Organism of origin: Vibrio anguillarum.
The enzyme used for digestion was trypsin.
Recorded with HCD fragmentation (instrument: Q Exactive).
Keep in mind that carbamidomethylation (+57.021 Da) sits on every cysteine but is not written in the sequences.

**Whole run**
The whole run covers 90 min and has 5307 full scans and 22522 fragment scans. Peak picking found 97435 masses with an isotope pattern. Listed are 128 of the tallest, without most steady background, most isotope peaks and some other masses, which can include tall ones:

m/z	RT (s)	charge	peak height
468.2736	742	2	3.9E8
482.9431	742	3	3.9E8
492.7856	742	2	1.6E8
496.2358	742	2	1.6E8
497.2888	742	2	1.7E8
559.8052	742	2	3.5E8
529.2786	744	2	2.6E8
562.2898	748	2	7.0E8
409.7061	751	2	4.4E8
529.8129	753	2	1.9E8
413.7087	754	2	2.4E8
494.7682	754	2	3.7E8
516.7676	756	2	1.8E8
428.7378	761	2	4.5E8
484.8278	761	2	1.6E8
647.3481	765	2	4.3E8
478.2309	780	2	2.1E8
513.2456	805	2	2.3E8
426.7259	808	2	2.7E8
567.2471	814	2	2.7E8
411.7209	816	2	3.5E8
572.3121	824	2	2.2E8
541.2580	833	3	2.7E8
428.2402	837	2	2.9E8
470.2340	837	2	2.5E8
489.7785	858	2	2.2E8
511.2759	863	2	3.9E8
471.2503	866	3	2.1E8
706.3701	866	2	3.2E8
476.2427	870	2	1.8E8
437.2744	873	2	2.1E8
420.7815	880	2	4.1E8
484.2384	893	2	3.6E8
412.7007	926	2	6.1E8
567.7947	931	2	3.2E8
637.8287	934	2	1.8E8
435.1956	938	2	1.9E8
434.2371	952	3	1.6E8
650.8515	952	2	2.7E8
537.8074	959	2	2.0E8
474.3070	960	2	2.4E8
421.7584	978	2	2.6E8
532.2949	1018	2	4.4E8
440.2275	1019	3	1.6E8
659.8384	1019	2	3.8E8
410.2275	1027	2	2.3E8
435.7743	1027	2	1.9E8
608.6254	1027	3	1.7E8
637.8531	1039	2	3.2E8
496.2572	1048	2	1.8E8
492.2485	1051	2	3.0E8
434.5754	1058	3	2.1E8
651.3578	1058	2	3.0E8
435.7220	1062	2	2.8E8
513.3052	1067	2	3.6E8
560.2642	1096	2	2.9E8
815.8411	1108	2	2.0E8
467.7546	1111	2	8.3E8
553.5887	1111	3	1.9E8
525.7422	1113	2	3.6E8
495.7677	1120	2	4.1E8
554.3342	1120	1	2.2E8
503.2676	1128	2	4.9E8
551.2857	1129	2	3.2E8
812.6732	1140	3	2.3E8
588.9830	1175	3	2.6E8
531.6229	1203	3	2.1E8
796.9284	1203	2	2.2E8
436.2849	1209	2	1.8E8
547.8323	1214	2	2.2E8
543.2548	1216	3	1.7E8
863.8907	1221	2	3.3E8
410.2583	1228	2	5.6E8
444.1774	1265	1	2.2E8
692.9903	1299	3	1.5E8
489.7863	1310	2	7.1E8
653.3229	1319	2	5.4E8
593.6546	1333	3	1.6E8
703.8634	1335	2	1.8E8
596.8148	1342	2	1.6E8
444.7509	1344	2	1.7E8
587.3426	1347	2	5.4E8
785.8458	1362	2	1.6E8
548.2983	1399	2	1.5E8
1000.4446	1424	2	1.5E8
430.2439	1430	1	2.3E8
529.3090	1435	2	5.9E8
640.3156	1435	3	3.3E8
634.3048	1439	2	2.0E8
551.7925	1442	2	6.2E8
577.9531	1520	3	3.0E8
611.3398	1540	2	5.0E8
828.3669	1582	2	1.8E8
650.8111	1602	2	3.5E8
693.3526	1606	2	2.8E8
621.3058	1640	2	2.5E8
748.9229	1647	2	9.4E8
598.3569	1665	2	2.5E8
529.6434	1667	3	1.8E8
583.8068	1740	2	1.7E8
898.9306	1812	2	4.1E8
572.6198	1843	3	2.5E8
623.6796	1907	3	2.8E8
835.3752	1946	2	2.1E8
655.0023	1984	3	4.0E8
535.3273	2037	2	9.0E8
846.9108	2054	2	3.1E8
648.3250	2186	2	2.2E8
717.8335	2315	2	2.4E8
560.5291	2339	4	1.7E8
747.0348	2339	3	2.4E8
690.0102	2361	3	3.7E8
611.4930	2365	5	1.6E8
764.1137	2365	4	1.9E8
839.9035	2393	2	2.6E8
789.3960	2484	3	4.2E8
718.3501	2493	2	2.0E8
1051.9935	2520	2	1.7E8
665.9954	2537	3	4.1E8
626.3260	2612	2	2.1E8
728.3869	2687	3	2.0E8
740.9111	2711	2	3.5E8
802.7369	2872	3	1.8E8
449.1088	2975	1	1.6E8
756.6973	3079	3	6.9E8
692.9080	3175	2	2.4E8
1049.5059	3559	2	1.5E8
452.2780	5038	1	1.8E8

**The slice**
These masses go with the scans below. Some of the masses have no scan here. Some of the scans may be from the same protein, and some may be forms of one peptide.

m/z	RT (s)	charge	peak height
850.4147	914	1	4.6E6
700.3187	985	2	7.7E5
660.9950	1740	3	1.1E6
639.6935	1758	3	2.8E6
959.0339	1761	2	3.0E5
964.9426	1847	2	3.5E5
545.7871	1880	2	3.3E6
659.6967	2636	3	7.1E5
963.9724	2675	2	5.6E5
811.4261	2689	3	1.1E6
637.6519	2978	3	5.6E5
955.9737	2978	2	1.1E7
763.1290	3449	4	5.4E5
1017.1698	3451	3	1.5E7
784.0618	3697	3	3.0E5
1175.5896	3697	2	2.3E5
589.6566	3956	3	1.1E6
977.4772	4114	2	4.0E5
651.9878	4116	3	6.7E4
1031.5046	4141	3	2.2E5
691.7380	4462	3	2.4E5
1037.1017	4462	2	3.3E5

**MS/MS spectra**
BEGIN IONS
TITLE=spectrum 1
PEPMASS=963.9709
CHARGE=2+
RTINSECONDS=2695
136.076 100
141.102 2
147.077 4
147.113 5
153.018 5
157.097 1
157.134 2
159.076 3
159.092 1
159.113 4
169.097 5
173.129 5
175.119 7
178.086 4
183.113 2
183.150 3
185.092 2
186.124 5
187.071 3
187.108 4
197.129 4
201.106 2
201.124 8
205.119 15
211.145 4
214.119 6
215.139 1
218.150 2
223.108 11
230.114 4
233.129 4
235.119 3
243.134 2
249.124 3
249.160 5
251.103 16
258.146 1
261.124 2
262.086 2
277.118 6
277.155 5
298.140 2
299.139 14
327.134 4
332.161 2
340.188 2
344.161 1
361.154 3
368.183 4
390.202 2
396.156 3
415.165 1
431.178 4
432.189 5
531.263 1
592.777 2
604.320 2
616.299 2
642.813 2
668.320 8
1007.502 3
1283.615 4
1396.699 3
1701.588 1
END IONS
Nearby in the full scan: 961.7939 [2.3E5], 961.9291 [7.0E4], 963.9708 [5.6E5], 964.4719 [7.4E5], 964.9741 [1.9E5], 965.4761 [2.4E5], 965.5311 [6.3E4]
Sequences that fit: {"VNM(ox)AVHPLEFELYYSV": "99%"}
Peak identities: immonium Y = 136.076; int PL-CO = 183.150; a2 = 186.124; y2-H2O = 187.108; y2 = 205.119; int PL = 211.145; b2 = 214.119; int LE-CO = 215.139; int YS-CO = 223.108; int HP = 235.119; int LE = 243.134; int EF-CO = 249.124; int LY-CO = 249.160; int YS = 251.103; int NM(ox) = 262.086; int EF = 277.118; int LY = 277.155; int YY-CO = 299.139; int YY = 327.134; int PLE = 340.188; b3 = 361.154; y3 = 368.183; int LEF = 390.202; b4-NH3 = 415.165; b4 = 432.189; b5 = 531.263; b6-CH4SO = 604.320; int PLEFE = 616.299; b6 = 668.320; b9 = 1007.502; b11 = 1283.615; b12 = 1396.699

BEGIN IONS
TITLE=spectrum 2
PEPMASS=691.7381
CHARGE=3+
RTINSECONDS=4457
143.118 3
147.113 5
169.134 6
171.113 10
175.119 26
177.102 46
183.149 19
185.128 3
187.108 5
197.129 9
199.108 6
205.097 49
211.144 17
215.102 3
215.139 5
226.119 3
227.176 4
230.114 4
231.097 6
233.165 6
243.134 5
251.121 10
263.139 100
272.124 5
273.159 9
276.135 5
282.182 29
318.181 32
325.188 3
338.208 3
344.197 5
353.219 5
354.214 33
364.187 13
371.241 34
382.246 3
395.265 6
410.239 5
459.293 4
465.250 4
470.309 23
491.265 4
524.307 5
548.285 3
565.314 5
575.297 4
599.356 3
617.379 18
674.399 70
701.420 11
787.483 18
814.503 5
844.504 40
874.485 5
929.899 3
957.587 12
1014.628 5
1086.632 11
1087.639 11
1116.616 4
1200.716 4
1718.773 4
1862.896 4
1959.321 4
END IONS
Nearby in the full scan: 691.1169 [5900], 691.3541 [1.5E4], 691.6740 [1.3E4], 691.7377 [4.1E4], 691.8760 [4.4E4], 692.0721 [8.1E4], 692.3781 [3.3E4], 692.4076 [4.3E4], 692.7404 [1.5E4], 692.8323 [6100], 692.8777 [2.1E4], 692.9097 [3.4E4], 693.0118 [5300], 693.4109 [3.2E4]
Sequences that fit: {"GFLFGAPLALELGLGFVPVR": "99%"}
Peak identities: int LG-CO = 143.118; int VP-CO = 169.134; int LG = 171.113; y1 = 175.119; a2 = 177.102; int PL-CO = 183.149; int LA = 185.128; int VP = 197.129; b2 = 205.097; int PL = 211.144; int LE-CO = 215.139; int GAP = 226.119; int LE = 243.134; int FGA = 276.135; int APL = 282.182; b3 = 318.181; int FVP = 344.197; int APLA = 353.219; y3-NH3 = 354.214; y3 = 371.241; int PLAL = 395.265; b4 = 465.250; y4 = 470.309; int PLALE = 524.307; b6-H2O = 575.297; y5 = 617.379; y6 = 674.399; y7 = 787.483; y8 = 844.504; b9 = 874.485; y9 = 957.587; y10 = 1086.632; y10 isotope = 1087.639; b11 = 1116.616

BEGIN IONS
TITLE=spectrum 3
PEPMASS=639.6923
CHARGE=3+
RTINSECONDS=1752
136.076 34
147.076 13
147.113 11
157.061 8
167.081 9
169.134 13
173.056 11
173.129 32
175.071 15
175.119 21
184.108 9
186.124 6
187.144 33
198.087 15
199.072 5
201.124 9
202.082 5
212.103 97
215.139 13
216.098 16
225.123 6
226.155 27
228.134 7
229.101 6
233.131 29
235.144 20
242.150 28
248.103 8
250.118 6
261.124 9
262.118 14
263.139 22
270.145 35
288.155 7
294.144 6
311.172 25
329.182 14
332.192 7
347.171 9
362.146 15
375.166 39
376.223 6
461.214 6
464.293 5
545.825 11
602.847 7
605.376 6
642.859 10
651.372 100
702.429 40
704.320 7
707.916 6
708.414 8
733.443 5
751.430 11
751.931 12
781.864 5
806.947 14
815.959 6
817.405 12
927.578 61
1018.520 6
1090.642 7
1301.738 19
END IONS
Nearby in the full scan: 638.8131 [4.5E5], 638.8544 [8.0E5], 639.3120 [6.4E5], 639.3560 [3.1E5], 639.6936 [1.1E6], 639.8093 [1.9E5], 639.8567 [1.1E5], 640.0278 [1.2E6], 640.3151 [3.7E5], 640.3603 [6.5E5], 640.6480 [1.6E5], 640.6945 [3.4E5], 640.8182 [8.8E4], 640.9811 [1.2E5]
Sequences that fit: {"SSIQSIPNYPKPGILFR": "99%"}
Peak identities: immonium Y = 136.076; a2 = 147.076; b2-H2O = 157.061; b2 = 175.071; y1 = 175.119; b3-H2O = 270.145; b3 = 288.155; int SIQ-H2O = 311.172; int SIQ = 329.182; int PNY = 375.166; y8++ = 464.293; y9++ = 545.825; y10++ = 602.847; y5 = 605.376; y11-NH3++ = 642.859; y11++ = 651.372; y6 = 702.429; y12++ = 707.916; y12++ isotope = 708.414; y13++ = 751.430; y13++ isotope = 751.931; y14-NH3++ = 806.947; y8 = 927.578; y9 = 1090.642; y11 = 1301.738

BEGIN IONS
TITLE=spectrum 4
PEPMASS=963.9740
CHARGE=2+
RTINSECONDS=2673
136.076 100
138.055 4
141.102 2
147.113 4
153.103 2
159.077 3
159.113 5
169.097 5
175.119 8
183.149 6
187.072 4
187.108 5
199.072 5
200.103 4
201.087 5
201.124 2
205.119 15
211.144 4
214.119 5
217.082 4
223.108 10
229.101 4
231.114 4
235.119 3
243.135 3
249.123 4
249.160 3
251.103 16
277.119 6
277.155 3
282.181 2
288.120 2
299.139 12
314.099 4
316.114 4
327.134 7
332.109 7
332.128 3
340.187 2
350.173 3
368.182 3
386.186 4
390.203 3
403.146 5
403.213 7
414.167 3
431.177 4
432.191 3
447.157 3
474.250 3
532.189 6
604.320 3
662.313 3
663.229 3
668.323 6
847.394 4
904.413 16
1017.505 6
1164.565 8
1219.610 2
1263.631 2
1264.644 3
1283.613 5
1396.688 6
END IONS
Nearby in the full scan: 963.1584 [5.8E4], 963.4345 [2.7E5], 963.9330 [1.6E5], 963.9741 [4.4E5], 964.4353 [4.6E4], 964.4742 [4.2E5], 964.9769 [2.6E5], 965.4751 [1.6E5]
The same precursor as scan 1 and at about the same time. The peaks in common include scan 1's b2, b4, b6, b11, b12, y2 and y3.
Sequences that fit: {"VNM(ox)AVHPLEFELYYSV": "90%"}
Peak identities: immonium Y = 136.076; y2-H2O = 187.108; y2 = 205.119; b2 = 214.119; int PLE = 340.187; y3-H2O = 350.173; y3 = 368.182; int LEF = 390.203; int YYS = 414.167; b4 = 432.191; b6-CH4SO = 604.320; b6 = 668.323; b11-CH4SO = 1219.610; b11 = 1283.613; b12 = 1396.688

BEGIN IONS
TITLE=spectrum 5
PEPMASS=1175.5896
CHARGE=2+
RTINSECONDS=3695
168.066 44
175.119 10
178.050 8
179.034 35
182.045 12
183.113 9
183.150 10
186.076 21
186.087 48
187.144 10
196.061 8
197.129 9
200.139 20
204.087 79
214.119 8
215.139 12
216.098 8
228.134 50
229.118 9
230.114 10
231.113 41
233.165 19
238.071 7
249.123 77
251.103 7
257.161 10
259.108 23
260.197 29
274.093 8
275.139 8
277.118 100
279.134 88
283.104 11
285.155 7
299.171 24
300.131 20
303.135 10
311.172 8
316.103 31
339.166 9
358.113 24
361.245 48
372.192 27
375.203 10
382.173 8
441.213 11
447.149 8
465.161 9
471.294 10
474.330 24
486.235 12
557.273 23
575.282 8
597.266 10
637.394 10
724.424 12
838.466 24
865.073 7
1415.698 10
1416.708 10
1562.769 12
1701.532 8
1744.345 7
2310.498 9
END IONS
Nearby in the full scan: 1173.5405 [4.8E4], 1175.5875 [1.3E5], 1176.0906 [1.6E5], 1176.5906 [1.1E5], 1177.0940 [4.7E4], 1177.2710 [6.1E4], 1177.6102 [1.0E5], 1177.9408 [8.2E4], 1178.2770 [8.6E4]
Sequences that fit: {"EFLNAGGVFSDDFINSYITLK": "99%"}
Peak identities: int AGG = 186.087; int GGV = 214.119; a2 = 249.123; b2-H2O = 259.108; y2 = 260.197; b2 = 277.118; int AGGV = 285.155; int LNA = 299.171; int NAGG = 300.131; y3 = 361.245; b3-H2O = 372.192; int FLN = 375.203; int FSDD = 465.161; y4 = 474.330; b4-H2O = 486.235; b5-H2O = 557.273; b5 = 575.282; y5 = 637.394; y6 = 724.424; y7 = 838.466; y12 = 1415.698; y12 isotope = 1416.708; y13 = 1562.769

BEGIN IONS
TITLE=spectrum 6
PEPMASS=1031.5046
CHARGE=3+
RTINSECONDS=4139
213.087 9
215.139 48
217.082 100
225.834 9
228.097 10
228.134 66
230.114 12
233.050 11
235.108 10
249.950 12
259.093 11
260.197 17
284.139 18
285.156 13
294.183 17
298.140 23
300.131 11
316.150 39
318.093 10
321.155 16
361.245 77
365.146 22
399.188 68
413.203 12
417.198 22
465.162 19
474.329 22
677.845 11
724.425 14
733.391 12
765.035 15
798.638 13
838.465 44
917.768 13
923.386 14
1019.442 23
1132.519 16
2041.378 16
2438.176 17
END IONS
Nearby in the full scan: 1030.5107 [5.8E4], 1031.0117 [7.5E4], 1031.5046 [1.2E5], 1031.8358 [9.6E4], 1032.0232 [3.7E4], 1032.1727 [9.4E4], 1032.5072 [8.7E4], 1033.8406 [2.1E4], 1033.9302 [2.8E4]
Sequences that fit: {"(carb)-ALDEDREFLNAGGVFSDDFINSYITLK": "35%", "something else": "65%"}
Peak identities: b2 = 228.134; y2 = 260.197; int AGGV = 285.156; int NAGG = 300.131; int SDD = 318.093; y3 = 361.245; int NSY = 365.146; int FSDD = 465.162; y4 = 474.329; y6 = 724.425; y7 = 838.465; b8 = 1019.442; b9 = 1132.519

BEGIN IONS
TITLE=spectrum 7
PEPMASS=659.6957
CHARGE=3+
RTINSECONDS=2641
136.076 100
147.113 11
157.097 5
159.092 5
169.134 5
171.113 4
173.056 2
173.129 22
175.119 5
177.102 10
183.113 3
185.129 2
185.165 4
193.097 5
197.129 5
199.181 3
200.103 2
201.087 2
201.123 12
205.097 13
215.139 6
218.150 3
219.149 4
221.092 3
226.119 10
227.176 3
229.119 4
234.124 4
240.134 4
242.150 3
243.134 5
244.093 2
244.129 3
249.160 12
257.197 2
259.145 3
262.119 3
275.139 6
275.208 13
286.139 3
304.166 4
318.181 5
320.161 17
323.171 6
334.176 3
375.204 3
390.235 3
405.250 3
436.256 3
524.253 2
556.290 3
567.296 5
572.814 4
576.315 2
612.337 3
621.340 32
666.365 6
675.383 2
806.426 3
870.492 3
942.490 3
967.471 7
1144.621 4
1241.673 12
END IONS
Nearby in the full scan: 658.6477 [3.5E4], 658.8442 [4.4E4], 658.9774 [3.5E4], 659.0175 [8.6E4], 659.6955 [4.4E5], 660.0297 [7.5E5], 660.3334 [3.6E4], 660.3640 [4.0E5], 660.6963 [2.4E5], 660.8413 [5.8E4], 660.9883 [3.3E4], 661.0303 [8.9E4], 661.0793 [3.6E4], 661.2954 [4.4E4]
Sequences that fit: {"VGYIGFVPPQIMVWDKK": "99%"}
Peak identities: immonium Y = 136.076; y1 = 147.113; b2 = 157.097; immonium W = 159.092; int VP-CO = 169.134; int IG = 171.113; int GF-CO = 177.102; int GY-CO = 193.097; int VP = 197.129; int GF = 205.097; int GY = 221.092; int PQ = 226.119; int QI = 242.150; int DK = 244.129; y2-H2O = 257.197; y2 = 275.208; int GFV = 304.166; int IGF = 318.181; b3 = 320.161; int PPQ = 323.171; int GYI = 334.176; y3 = 390.235; int PPQI = 436.256; int PPQIM = 567.296; y9++ = 572.814; y4 = 576.315; y10-H2O++ = 612.337; y10++ = 621.340; int PPQIMV = 666.365; y5 = 675.383; y6 = 806.426; y9 = 1144.621; y10 = 1241.673

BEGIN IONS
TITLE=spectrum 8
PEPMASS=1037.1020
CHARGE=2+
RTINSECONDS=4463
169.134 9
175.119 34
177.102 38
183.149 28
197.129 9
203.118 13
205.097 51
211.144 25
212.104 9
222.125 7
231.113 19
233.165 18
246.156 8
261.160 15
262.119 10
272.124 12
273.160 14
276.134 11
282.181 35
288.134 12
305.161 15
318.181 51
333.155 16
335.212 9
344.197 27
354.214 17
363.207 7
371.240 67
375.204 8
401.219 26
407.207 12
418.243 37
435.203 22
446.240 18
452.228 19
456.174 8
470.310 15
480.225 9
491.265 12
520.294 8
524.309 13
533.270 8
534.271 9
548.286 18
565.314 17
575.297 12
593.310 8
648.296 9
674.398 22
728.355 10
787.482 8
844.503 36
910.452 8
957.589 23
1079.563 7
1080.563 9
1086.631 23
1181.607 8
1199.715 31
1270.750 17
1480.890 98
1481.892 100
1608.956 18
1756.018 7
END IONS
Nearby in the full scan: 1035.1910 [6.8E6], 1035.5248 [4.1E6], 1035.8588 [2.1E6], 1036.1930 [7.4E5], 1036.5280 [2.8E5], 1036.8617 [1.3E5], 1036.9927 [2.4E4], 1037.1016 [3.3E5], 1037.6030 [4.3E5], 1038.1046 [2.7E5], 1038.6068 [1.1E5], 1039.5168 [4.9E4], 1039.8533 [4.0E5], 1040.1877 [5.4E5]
The same neutral mass as scan 2, in a different charge state and at about the same time. Recurring here: scan 2's y1, y3, y4, y6, y7, y8, y9 and y10.
Sequences that fit: {"GFLFGAPLALELGLGFVPVR": "99%"}
Peak identities: int VP-CO = 169.134; y1 = 175.119; a2 = 177.102; int PL-CO = 183.149; int VP = 197.129; b2 = 205.097; int PL = 211.144; int FL-CO = 233.165; int FL = 261.160; int FGA = 276.134; int APL = 282.181; b3 = 318.181; int FVP = 344.197; y3-NH3 = 354.214; y3 = 371.240; int GLGF = 375.204; int GFVP = 401.219; y4 = 470.310; int PLALE = 524.309; a6 = 565.314; b6-H2O = 575.297; b6 = 593.310; y6 = 674.398; y7 = 787.482; y8 = 844.503; y9 = 957.589; y10 = 1086.631; y11 = 1199.715; y12 = 1270.750; y14 = 1480.890; y14 isotope = 1481.892; y16 = 1608.956; y17 = 1756.018

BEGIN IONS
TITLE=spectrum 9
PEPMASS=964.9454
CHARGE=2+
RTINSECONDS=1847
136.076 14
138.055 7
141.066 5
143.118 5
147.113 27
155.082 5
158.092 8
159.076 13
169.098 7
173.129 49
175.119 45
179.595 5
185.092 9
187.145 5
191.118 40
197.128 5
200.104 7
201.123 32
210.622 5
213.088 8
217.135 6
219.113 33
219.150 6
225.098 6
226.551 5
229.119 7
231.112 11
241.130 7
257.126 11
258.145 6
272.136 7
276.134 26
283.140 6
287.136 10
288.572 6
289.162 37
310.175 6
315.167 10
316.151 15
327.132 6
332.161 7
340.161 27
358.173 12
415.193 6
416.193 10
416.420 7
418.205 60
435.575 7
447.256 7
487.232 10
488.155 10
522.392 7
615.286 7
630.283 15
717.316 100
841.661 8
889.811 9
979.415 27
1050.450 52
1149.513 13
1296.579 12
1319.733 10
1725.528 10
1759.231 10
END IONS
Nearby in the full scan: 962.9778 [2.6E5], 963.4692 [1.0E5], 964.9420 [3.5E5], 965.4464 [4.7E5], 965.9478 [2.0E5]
Sequences that fit: {"FAGTGAQFVAFDSPDENR": "99%"}
Peak identities: int GT-H2O = 141.066; y1-NH3 = 158.092; int GT = 159.076; y1 = 175.119; int SP = 185.092; a2 = 191.118; int AQ = 200.104; int PD = 213.088; b2 = 219.113; int GAQ = 257.126; y2-NH3 = 272.136; b3 = 276.134; int AGTG = 287.136; y2 = 289.162; int TGAQ = 358.173; b5-H2O = 416.193; y3 = 418.205; b6-H2O = 487.232; b7-H2O = 615.286; y5 = 630.283; y6 = 717.316; y8 = 979.415; y9 = 1050.450; y10 = 1149.513; y11 = 1296.579

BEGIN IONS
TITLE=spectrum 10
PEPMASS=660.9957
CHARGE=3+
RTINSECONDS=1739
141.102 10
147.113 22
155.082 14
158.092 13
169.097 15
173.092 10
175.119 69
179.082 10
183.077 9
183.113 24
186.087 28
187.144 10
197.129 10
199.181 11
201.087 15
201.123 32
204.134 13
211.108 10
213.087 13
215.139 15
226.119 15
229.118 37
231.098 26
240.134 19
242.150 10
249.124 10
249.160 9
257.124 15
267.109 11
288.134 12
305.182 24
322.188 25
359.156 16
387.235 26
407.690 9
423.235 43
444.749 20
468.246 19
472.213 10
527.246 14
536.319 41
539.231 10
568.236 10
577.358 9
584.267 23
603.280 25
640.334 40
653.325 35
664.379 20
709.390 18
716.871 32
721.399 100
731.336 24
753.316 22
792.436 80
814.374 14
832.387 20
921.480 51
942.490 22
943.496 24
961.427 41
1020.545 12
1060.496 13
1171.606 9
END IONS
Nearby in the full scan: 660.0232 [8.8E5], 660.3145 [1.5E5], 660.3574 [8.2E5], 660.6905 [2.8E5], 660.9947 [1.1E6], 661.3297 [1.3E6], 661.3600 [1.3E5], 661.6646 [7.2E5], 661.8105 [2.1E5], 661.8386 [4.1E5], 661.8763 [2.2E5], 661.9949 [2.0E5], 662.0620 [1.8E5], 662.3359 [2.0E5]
Sequences that fit: {"KDDPAGFTEVEAGQLTFR": "99%"}
Peak identities: int PA-CO = 141.102; y1-NH3 = 158.092; int PA = 169.097; int EA-CO = 173.092; y1 = 175.119; int EA-H2O = 183.077; int GQ = 186.087; int LT-CO = 187.144; int LT-H2O = 197.129; int EA = 201.087; int EV-CO = 201.123; int EV-H2O = 211.108; int DP = 213.087; int LT = 215.139; b2-H2O = 226.119; int EV = 229.118; int TE = 231.098; int QL = 242.150; int FT = 249.124; int AGQ = 257.124; y2 = 322.188; b3 = 359.156; b8-H2O++ = 407.690; y3 = 423.235; b9-H2O++ = 472.213; b5 = 527.246; y4 = 536.319; b6 = 584.267; int PAGFTE = 603.280; y5 = 664.379; y6 = 721.399; b7 = 731.336; y7 = 792.436; b8-H2O = 814.374; b8 = 832.387; y8 = 921.480; b9 = 961.427; y9 = 1020.545; b10 = 1060.496
Apparently also in the isolation window: RIEEITAEVEVGAIYTGK [z=3] - y1 = 147.113; y2 = 204.134; y3 = 305.182; y4 = 468.246; y7 = 709.390; b8 = 942.490

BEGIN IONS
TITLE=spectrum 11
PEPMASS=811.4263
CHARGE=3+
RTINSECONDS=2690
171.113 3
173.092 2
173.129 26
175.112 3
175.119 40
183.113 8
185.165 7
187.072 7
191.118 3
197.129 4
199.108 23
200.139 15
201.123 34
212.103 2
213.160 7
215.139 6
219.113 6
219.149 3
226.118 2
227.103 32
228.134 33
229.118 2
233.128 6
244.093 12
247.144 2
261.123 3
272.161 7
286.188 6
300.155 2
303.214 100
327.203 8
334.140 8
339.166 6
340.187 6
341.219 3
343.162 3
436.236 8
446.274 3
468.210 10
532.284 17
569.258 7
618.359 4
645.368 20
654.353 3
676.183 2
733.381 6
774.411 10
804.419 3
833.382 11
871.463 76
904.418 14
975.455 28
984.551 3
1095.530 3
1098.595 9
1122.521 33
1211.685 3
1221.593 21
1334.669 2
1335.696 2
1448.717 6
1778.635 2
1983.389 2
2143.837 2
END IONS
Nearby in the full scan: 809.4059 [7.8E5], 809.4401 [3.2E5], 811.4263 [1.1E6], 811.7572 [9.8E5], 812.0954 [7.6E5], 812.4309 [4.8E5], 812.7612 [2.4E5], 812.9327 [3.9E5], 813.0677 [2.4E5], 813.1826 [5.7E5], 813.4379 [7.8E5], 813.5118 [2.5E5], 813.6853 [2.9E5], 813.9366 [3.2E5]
Sequences that fit: {"(pyro)-QLGGEVEHAAFVINLPEIGGDKR": "99%"}
Peak identities: int LG = 171.113; y1 = 175.119; int VI-CO = 185.165; int GE = 187.072; int AF-CO = 191.118; a2 = 197.129; int PE-CO = 199.108; int IN-CO = 200.139; int EV-CO = 201.123; int VI = 213.160; int AF = 219.113; int FV-CO = 219.149; int PE = 227.103; int IN = 228.134; int EV = 229.118; int GGE = 244.093; int FV = 247.144; y2-NH3 = 286.188; int EIG = 300.155; y2 = 303.214; int VIN = 327.203; b4 = 339.166; int LPE = 340.187; int INL = 341.219; int GGEV = 343.162; y8++ = 436.236; b5 = 468.210; y5 = 532.284; int PEIGGD = 569.258; y6 = 645.368; y7 = 774.411; b8 = 833.382; y8 = 871.463; b9 = 904.418; b10 = 975.455; y9 = 984.551; y10 = 1098.595; b11 = 1122.521; y11 = 1211.685; b12 = 1221.593; b13 = 1334.669; b14 = 1448.717

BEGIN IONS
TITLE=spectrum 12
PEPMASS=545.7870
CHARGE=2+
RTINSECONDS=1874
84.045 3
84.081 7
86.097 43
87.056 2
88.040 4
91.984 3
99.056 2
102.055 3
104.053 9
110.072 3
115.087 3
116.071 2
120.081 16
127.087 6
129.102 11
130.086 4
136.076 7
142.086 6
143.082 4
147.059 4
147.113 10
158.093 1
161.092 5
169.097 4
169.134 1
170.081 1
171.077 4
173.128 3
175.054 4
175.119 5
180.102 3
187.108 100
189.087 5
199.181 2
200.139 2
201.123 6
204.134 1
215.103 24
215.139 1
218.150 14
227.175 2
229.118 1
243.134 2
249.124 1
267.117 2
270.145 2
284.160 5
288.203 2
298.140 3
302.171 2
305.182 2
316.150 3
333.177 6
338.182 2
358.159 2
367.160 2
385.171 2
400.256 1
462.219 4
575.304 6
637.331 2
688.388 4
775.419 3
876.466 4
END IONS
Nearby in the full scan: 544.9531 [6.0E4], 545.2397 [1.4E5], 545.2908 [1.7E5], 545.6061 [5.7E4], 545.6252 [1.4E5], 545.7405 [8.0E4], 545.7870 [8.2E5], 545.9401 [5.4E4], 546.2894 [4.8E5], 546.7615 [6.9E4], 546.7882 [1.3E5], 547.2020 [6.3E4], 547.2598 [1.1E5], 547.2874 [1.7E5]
Sequences that fit: {"DVTSLLEDAK": "99%"}
Peak identities: immonium E-H2O = 84.045; immonium K-NH3 = 84.081; immonium L/I = 86.097; a1 = 88.040; immonium E = 102.055; y1-H2O = 129.102; y1-NH3 = 130.086; y1 = 147.113; int TS-CO = 161.092; int TS-H2O = 171.077; a2 = 187.108; int TS = 189.087; int LL-CO = 199.181; y2-H2O = 200.139; y2-NH3 = 201.123; b2 = 215.103; int LE-CO = 215.139; y2 = 218.150; int LL = 227.175; int LE = 243.134; int TSL-H2O = 284.160; b3-H2O = 298.140; int TSL = 302.171; b3 = 316.150; y3 = 333.177; int LED = 358.159; b4-H2O = 385.171; y4 = 462.219; y5 = 575.304; y6 = 688.388; y7 = 775.419; y8 = 876.466

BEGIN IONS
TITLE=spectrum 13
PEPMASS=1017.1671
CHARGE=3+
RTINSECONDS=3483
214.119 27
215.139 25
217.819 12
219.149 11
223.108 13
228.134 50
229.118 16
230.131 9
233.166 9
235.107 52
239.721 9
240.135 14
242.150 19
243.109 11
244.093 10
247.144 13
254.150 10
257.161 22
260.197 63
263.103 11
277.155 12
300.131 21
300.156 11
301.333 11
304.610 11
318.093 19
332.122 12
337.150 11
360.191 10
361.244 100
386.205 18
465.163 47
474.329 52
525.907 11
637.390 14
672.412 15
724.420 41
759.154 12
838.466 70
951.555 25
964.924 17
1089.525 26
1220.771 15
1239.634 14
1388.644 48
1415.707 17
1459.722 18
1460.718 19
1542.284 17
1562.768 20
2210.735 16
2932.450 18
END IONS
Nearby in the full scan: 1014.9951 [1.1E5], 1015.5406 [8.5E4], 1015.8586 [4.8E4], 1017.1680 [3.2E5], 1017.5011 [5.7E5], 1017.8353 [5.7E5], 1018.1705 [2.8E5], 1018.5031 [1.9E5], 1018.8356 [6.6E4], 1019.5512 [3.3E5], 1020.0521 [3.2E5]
Compared with scan 5, this peptide measures about 699.31 Da heavier. Shared peaks include that scan's y2, y3, y4, y5, y6, y7, y12 and y13.
Sequences that fit: {"ALDEDREFLNAGGVFSDDFINSYITLK": "90%"}
Peak identities: int GGV = 214.119; int IT = 215.139; int VF-CO = 219.149; int LN = 228.134; int LD = 229.118; int FS = 235.107; int NAG = 243.109; int VF = 247.144; y2 = 260.197; int DF = 263.103; int YI = 277.155; int NAGG = 300.131; b3 = 300.156; int SDD = 318.093; y3 = 361.244; int FSDD = 465.163; y4 = 474.329; y5 = 637.390; y6 = 724.420; y7 = 838.466; y8 = 951.555; b9 = 1089.525; b13 = 1388.644; y12 = 1415.707; y13 = 1562.768

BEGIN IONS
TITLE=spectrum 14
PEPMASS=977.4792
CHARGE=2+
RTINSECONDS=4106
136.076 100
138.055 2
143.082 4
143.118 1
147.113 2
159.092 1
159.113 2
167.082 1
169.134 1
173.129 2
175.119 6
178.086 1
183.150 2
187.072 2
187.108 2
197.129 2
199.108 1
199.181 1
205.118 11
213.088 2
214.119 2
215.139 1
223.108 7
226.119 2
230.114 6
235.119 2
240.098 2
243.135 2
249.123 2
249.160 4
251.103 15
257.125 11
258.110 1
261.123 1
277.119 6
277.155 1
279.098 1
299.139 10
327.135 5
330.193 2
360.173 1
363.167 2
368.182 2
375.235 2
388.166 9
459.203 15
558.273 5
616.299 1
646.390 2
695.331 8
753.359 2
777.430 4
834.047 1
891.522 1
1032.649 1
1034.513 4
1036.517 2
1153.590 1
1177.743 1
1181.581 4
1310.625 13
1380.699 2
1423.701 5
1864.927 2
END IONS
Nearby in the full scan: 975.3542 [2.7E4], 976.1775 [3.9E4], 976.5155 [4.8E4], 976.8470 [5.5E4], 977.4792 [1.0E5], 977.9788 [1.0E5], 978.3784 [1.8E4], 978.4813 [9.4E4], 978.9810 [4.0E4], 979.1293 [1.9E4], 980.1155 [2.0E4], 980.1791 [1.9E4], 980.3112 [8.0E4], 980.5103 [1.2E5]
Against scan 4, this peptide measures about 27.01 Da heavier. Shared peaks include that scan's y2 and y3. Shifted by that mass: that scan's b4 to 459.203, b6 to 695.331, b11 to 1310.625, b12 to 1423.701.
Sequences that fit: {"(carb)-VNMAVHPLEFELYYSV": "90%"}
Peak identities: immonium Y = 136.076; b1 = 143.082; y2-H2O = 187.108; y2 = 205.118; int LE-CO = 215.139; int YS-CO = 223.108; int HP = 235.119; b2-NH3 = 240.098; int LE = 243.135; int EF-CO = 249.123; int LY-CO = 249.160; int YS = 251.103; b2 = 257.125; int EF = 277.119; int LY = 277.155; int YY-CO = 299.139; int YY = 327.135; a3 = 360.173; y3 = 368.182; b3 = 388.166; b4 = 459.203; b5 = 558.273; int PLEFE = 616.299; b6 = 695.331; b9 = 1034.513; a10 = 1153.590; b10 = 1181.581; b11 = 1310.625; b12 = 1423.701

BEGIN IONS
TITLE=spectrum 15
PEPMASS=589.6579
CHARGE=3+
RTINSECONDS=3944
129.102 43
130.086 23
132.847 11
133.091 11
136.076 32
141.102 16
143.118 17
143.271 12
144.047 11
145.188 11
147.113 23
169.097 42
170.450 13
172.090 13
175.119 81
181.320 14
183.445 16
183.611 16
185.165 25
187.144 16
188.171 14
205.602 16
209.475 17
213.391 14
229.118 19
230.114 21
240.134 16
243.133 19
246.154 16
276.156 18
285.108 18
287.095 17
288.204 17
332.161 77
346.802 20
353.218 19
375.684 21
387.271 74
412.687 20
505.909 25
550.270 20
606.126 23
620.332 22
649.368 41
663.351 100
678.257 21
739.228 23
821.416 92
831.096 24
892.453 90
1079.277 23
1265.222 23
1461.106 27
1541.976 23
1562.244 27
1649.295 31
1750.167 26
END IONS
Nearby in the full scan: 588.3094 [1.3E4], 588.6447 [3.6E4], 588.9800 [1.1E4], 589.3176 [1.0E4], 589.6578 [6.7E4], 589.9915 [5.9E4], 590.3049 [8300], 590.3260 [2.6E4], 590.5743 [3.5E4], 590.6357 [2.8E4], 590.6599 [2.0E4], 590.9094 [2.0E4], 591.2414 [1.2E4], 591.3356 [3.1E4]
Sequences that fit: unknown

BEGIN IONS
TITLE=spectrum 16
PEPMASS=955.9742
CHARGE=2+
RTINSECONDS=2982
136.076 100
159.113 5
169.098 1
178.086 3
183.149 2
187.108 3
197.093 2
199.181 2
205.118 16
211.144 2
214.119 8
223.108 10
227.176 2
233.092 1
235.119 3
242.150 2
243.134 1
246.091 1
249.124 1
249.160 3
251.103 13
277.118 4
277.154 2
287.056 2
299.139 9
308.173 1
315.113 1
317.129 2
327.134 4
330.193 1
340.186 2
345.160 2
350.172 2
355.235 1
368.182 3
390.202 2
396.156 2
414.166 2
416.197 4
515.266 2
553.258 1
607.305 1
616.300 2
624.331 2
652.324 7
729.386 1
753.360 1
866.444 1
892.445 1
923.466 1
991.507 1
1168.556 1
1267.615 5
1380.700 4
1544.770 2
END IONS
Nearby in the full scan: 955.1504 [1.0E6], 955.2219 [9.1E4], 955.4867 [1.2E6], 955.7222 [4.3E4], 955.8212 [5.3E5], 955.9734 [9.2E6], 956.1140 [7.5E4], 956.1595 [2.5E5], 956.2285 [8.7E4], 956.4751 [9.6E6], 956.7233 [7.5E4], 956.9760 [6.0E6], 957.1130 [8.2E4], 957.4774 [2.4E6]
Relative to scan 1, the neutral mass is about 15.99 Da lighter. Recurring here: that scan's b2, y2 and y3. Shifted by that mass: scan 1's b3 to 345.160, b4 to 416.197, b5 to 515.266, b6 to 652.324, b9 to 991.507.
Sequences that fit: {"VNMAVHPLEFELYYSV": "99%"}
Peak identities: immonium Y = 136.076; int PL-CO = 183.149; y2-H2O = 187.108; b2-NH3 = 197.093; y2 = 205.118; int PL = 211.144; b2 = 214.119; int YS-CO = 223.108; int YS-H2O = 233.092; int HP = 235.119; int LE = 243.134; int NM = 246.091; int EF-CO = 249.124; int LY-CO = 249.160; int YS = 251.103; int EF = 277.118; int LY = 277.154; int YY-CO = 299.139; int AVH = 308.173; int NMA = 317.129; int YY = 327.134; int PLE = 340.186; b3 = 345.160; y3-H2O = 350.172; y3 = 368.182; int LEF = 390.202; int YYS-H2O = 396.156; int YYS = 414.166; b4 = 416.197; b5 = 515.266; int PLEFE = 616.300; a6 = 624.331; b6 = 652.324; int PLEFEL = 729.386; b9 = 991.507; b11 = 1267.615; b12 = 1380.700

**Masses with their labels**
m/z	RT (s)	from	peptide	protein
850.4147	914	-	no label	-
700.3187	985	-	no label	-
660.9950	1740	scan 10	KDDPAGFTEVEAGQLTFR	cpdB
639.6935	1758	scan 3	SSIQSIPNYPKPGILFR	apt
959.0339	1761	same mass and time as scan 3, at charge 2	SSIQSIPNYPKPGILFR	apt
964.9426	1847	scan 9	FAGTGAQFVAFDSPDENR	cpdB
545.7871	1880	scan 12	DVTSLLEDAK	apt
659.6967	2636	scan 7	VGYIGFVPPQIMVWDKK	cpdB
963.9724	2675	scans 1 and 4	VNM(ox)AVHPLEFELYYSV	Glutamine synthetase (A0AAW4AY73)
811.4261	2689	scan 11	(pyro)-QLGGEVEHAAFVINLPEIGGDKR	apt
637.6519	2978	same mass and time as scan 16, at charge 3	VNMAVHPLEFELYYSV	Glutamine synthetase (A0AAW4AY73)
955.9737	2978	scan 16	VNMAVHPLEFELYYSV	Glutamine synthetase (A0AAW4AY73)
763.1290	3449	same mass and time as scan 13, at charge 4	ALDEDREFLNAGGVFSDDFINSYITLK	Glutamine synthetase (A0AAW4AY73)
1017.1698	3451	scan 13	ALDEDREFLNAGGVFSDDFINSYITLK	Glutamine synthetase (A0AAW4AY73)
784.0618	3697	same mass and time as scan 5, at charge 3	EFLNAGGVFSDDFINSYITLK	Glutamine synthetase (A0AAW4AY73)
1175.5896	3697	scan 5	EFLNAGGVFSDDFINSYITLK	Glutamine synthetase (A0AAW4AY73)
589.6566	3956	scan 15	no label	-
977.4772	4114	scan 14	(carb)-VNMAVHPLEFELYYSV	Glutamine synthetase (A0AAW4AY73)
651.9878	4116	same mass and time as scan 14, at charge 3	(carb)-VNMAVHPLEFELYYSV	Glutamine synthetase (A0AAW4AY73)
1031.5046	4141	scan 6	(carb)-ALDEDREFLNAGGVFSDDFINSYITLK (only a guess)	Glutamine synthetase (A0AAW4AY73), if the peptide is right
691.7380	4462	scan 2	GFLFGAPLALELGLGFVPVR	apt
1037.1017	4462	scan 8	GFLFGAPLALELGLGFVPVR	apt

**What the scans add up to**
- Scans 1, 4, 5, 13, 14 and 16: 3 peptides of Glutamine synthetase (EAY07_11775, A0AAW4AY73). These scans cover residues 421-447 and 454-469 of its 469 residues. Scan 6 may belong here too.
- Scans 2, 3, 8, 11 and 12: 4 peptides of Adenine phosphoribosyltransferase (apt, A0A191W2S3). These scans cover residues 11-37, 65-84 and 142-164 of its 181 residues.
- Scans 7, 9 and 10: 3 peptides of 2',3'-cyclic-nucleotide 2'-phosphodiesterase/3'-nucleotidase (cpdB, A0ABD4QUJ0). These scans cover residues 180-196, 421-438 and 557-574 of its 653 residues.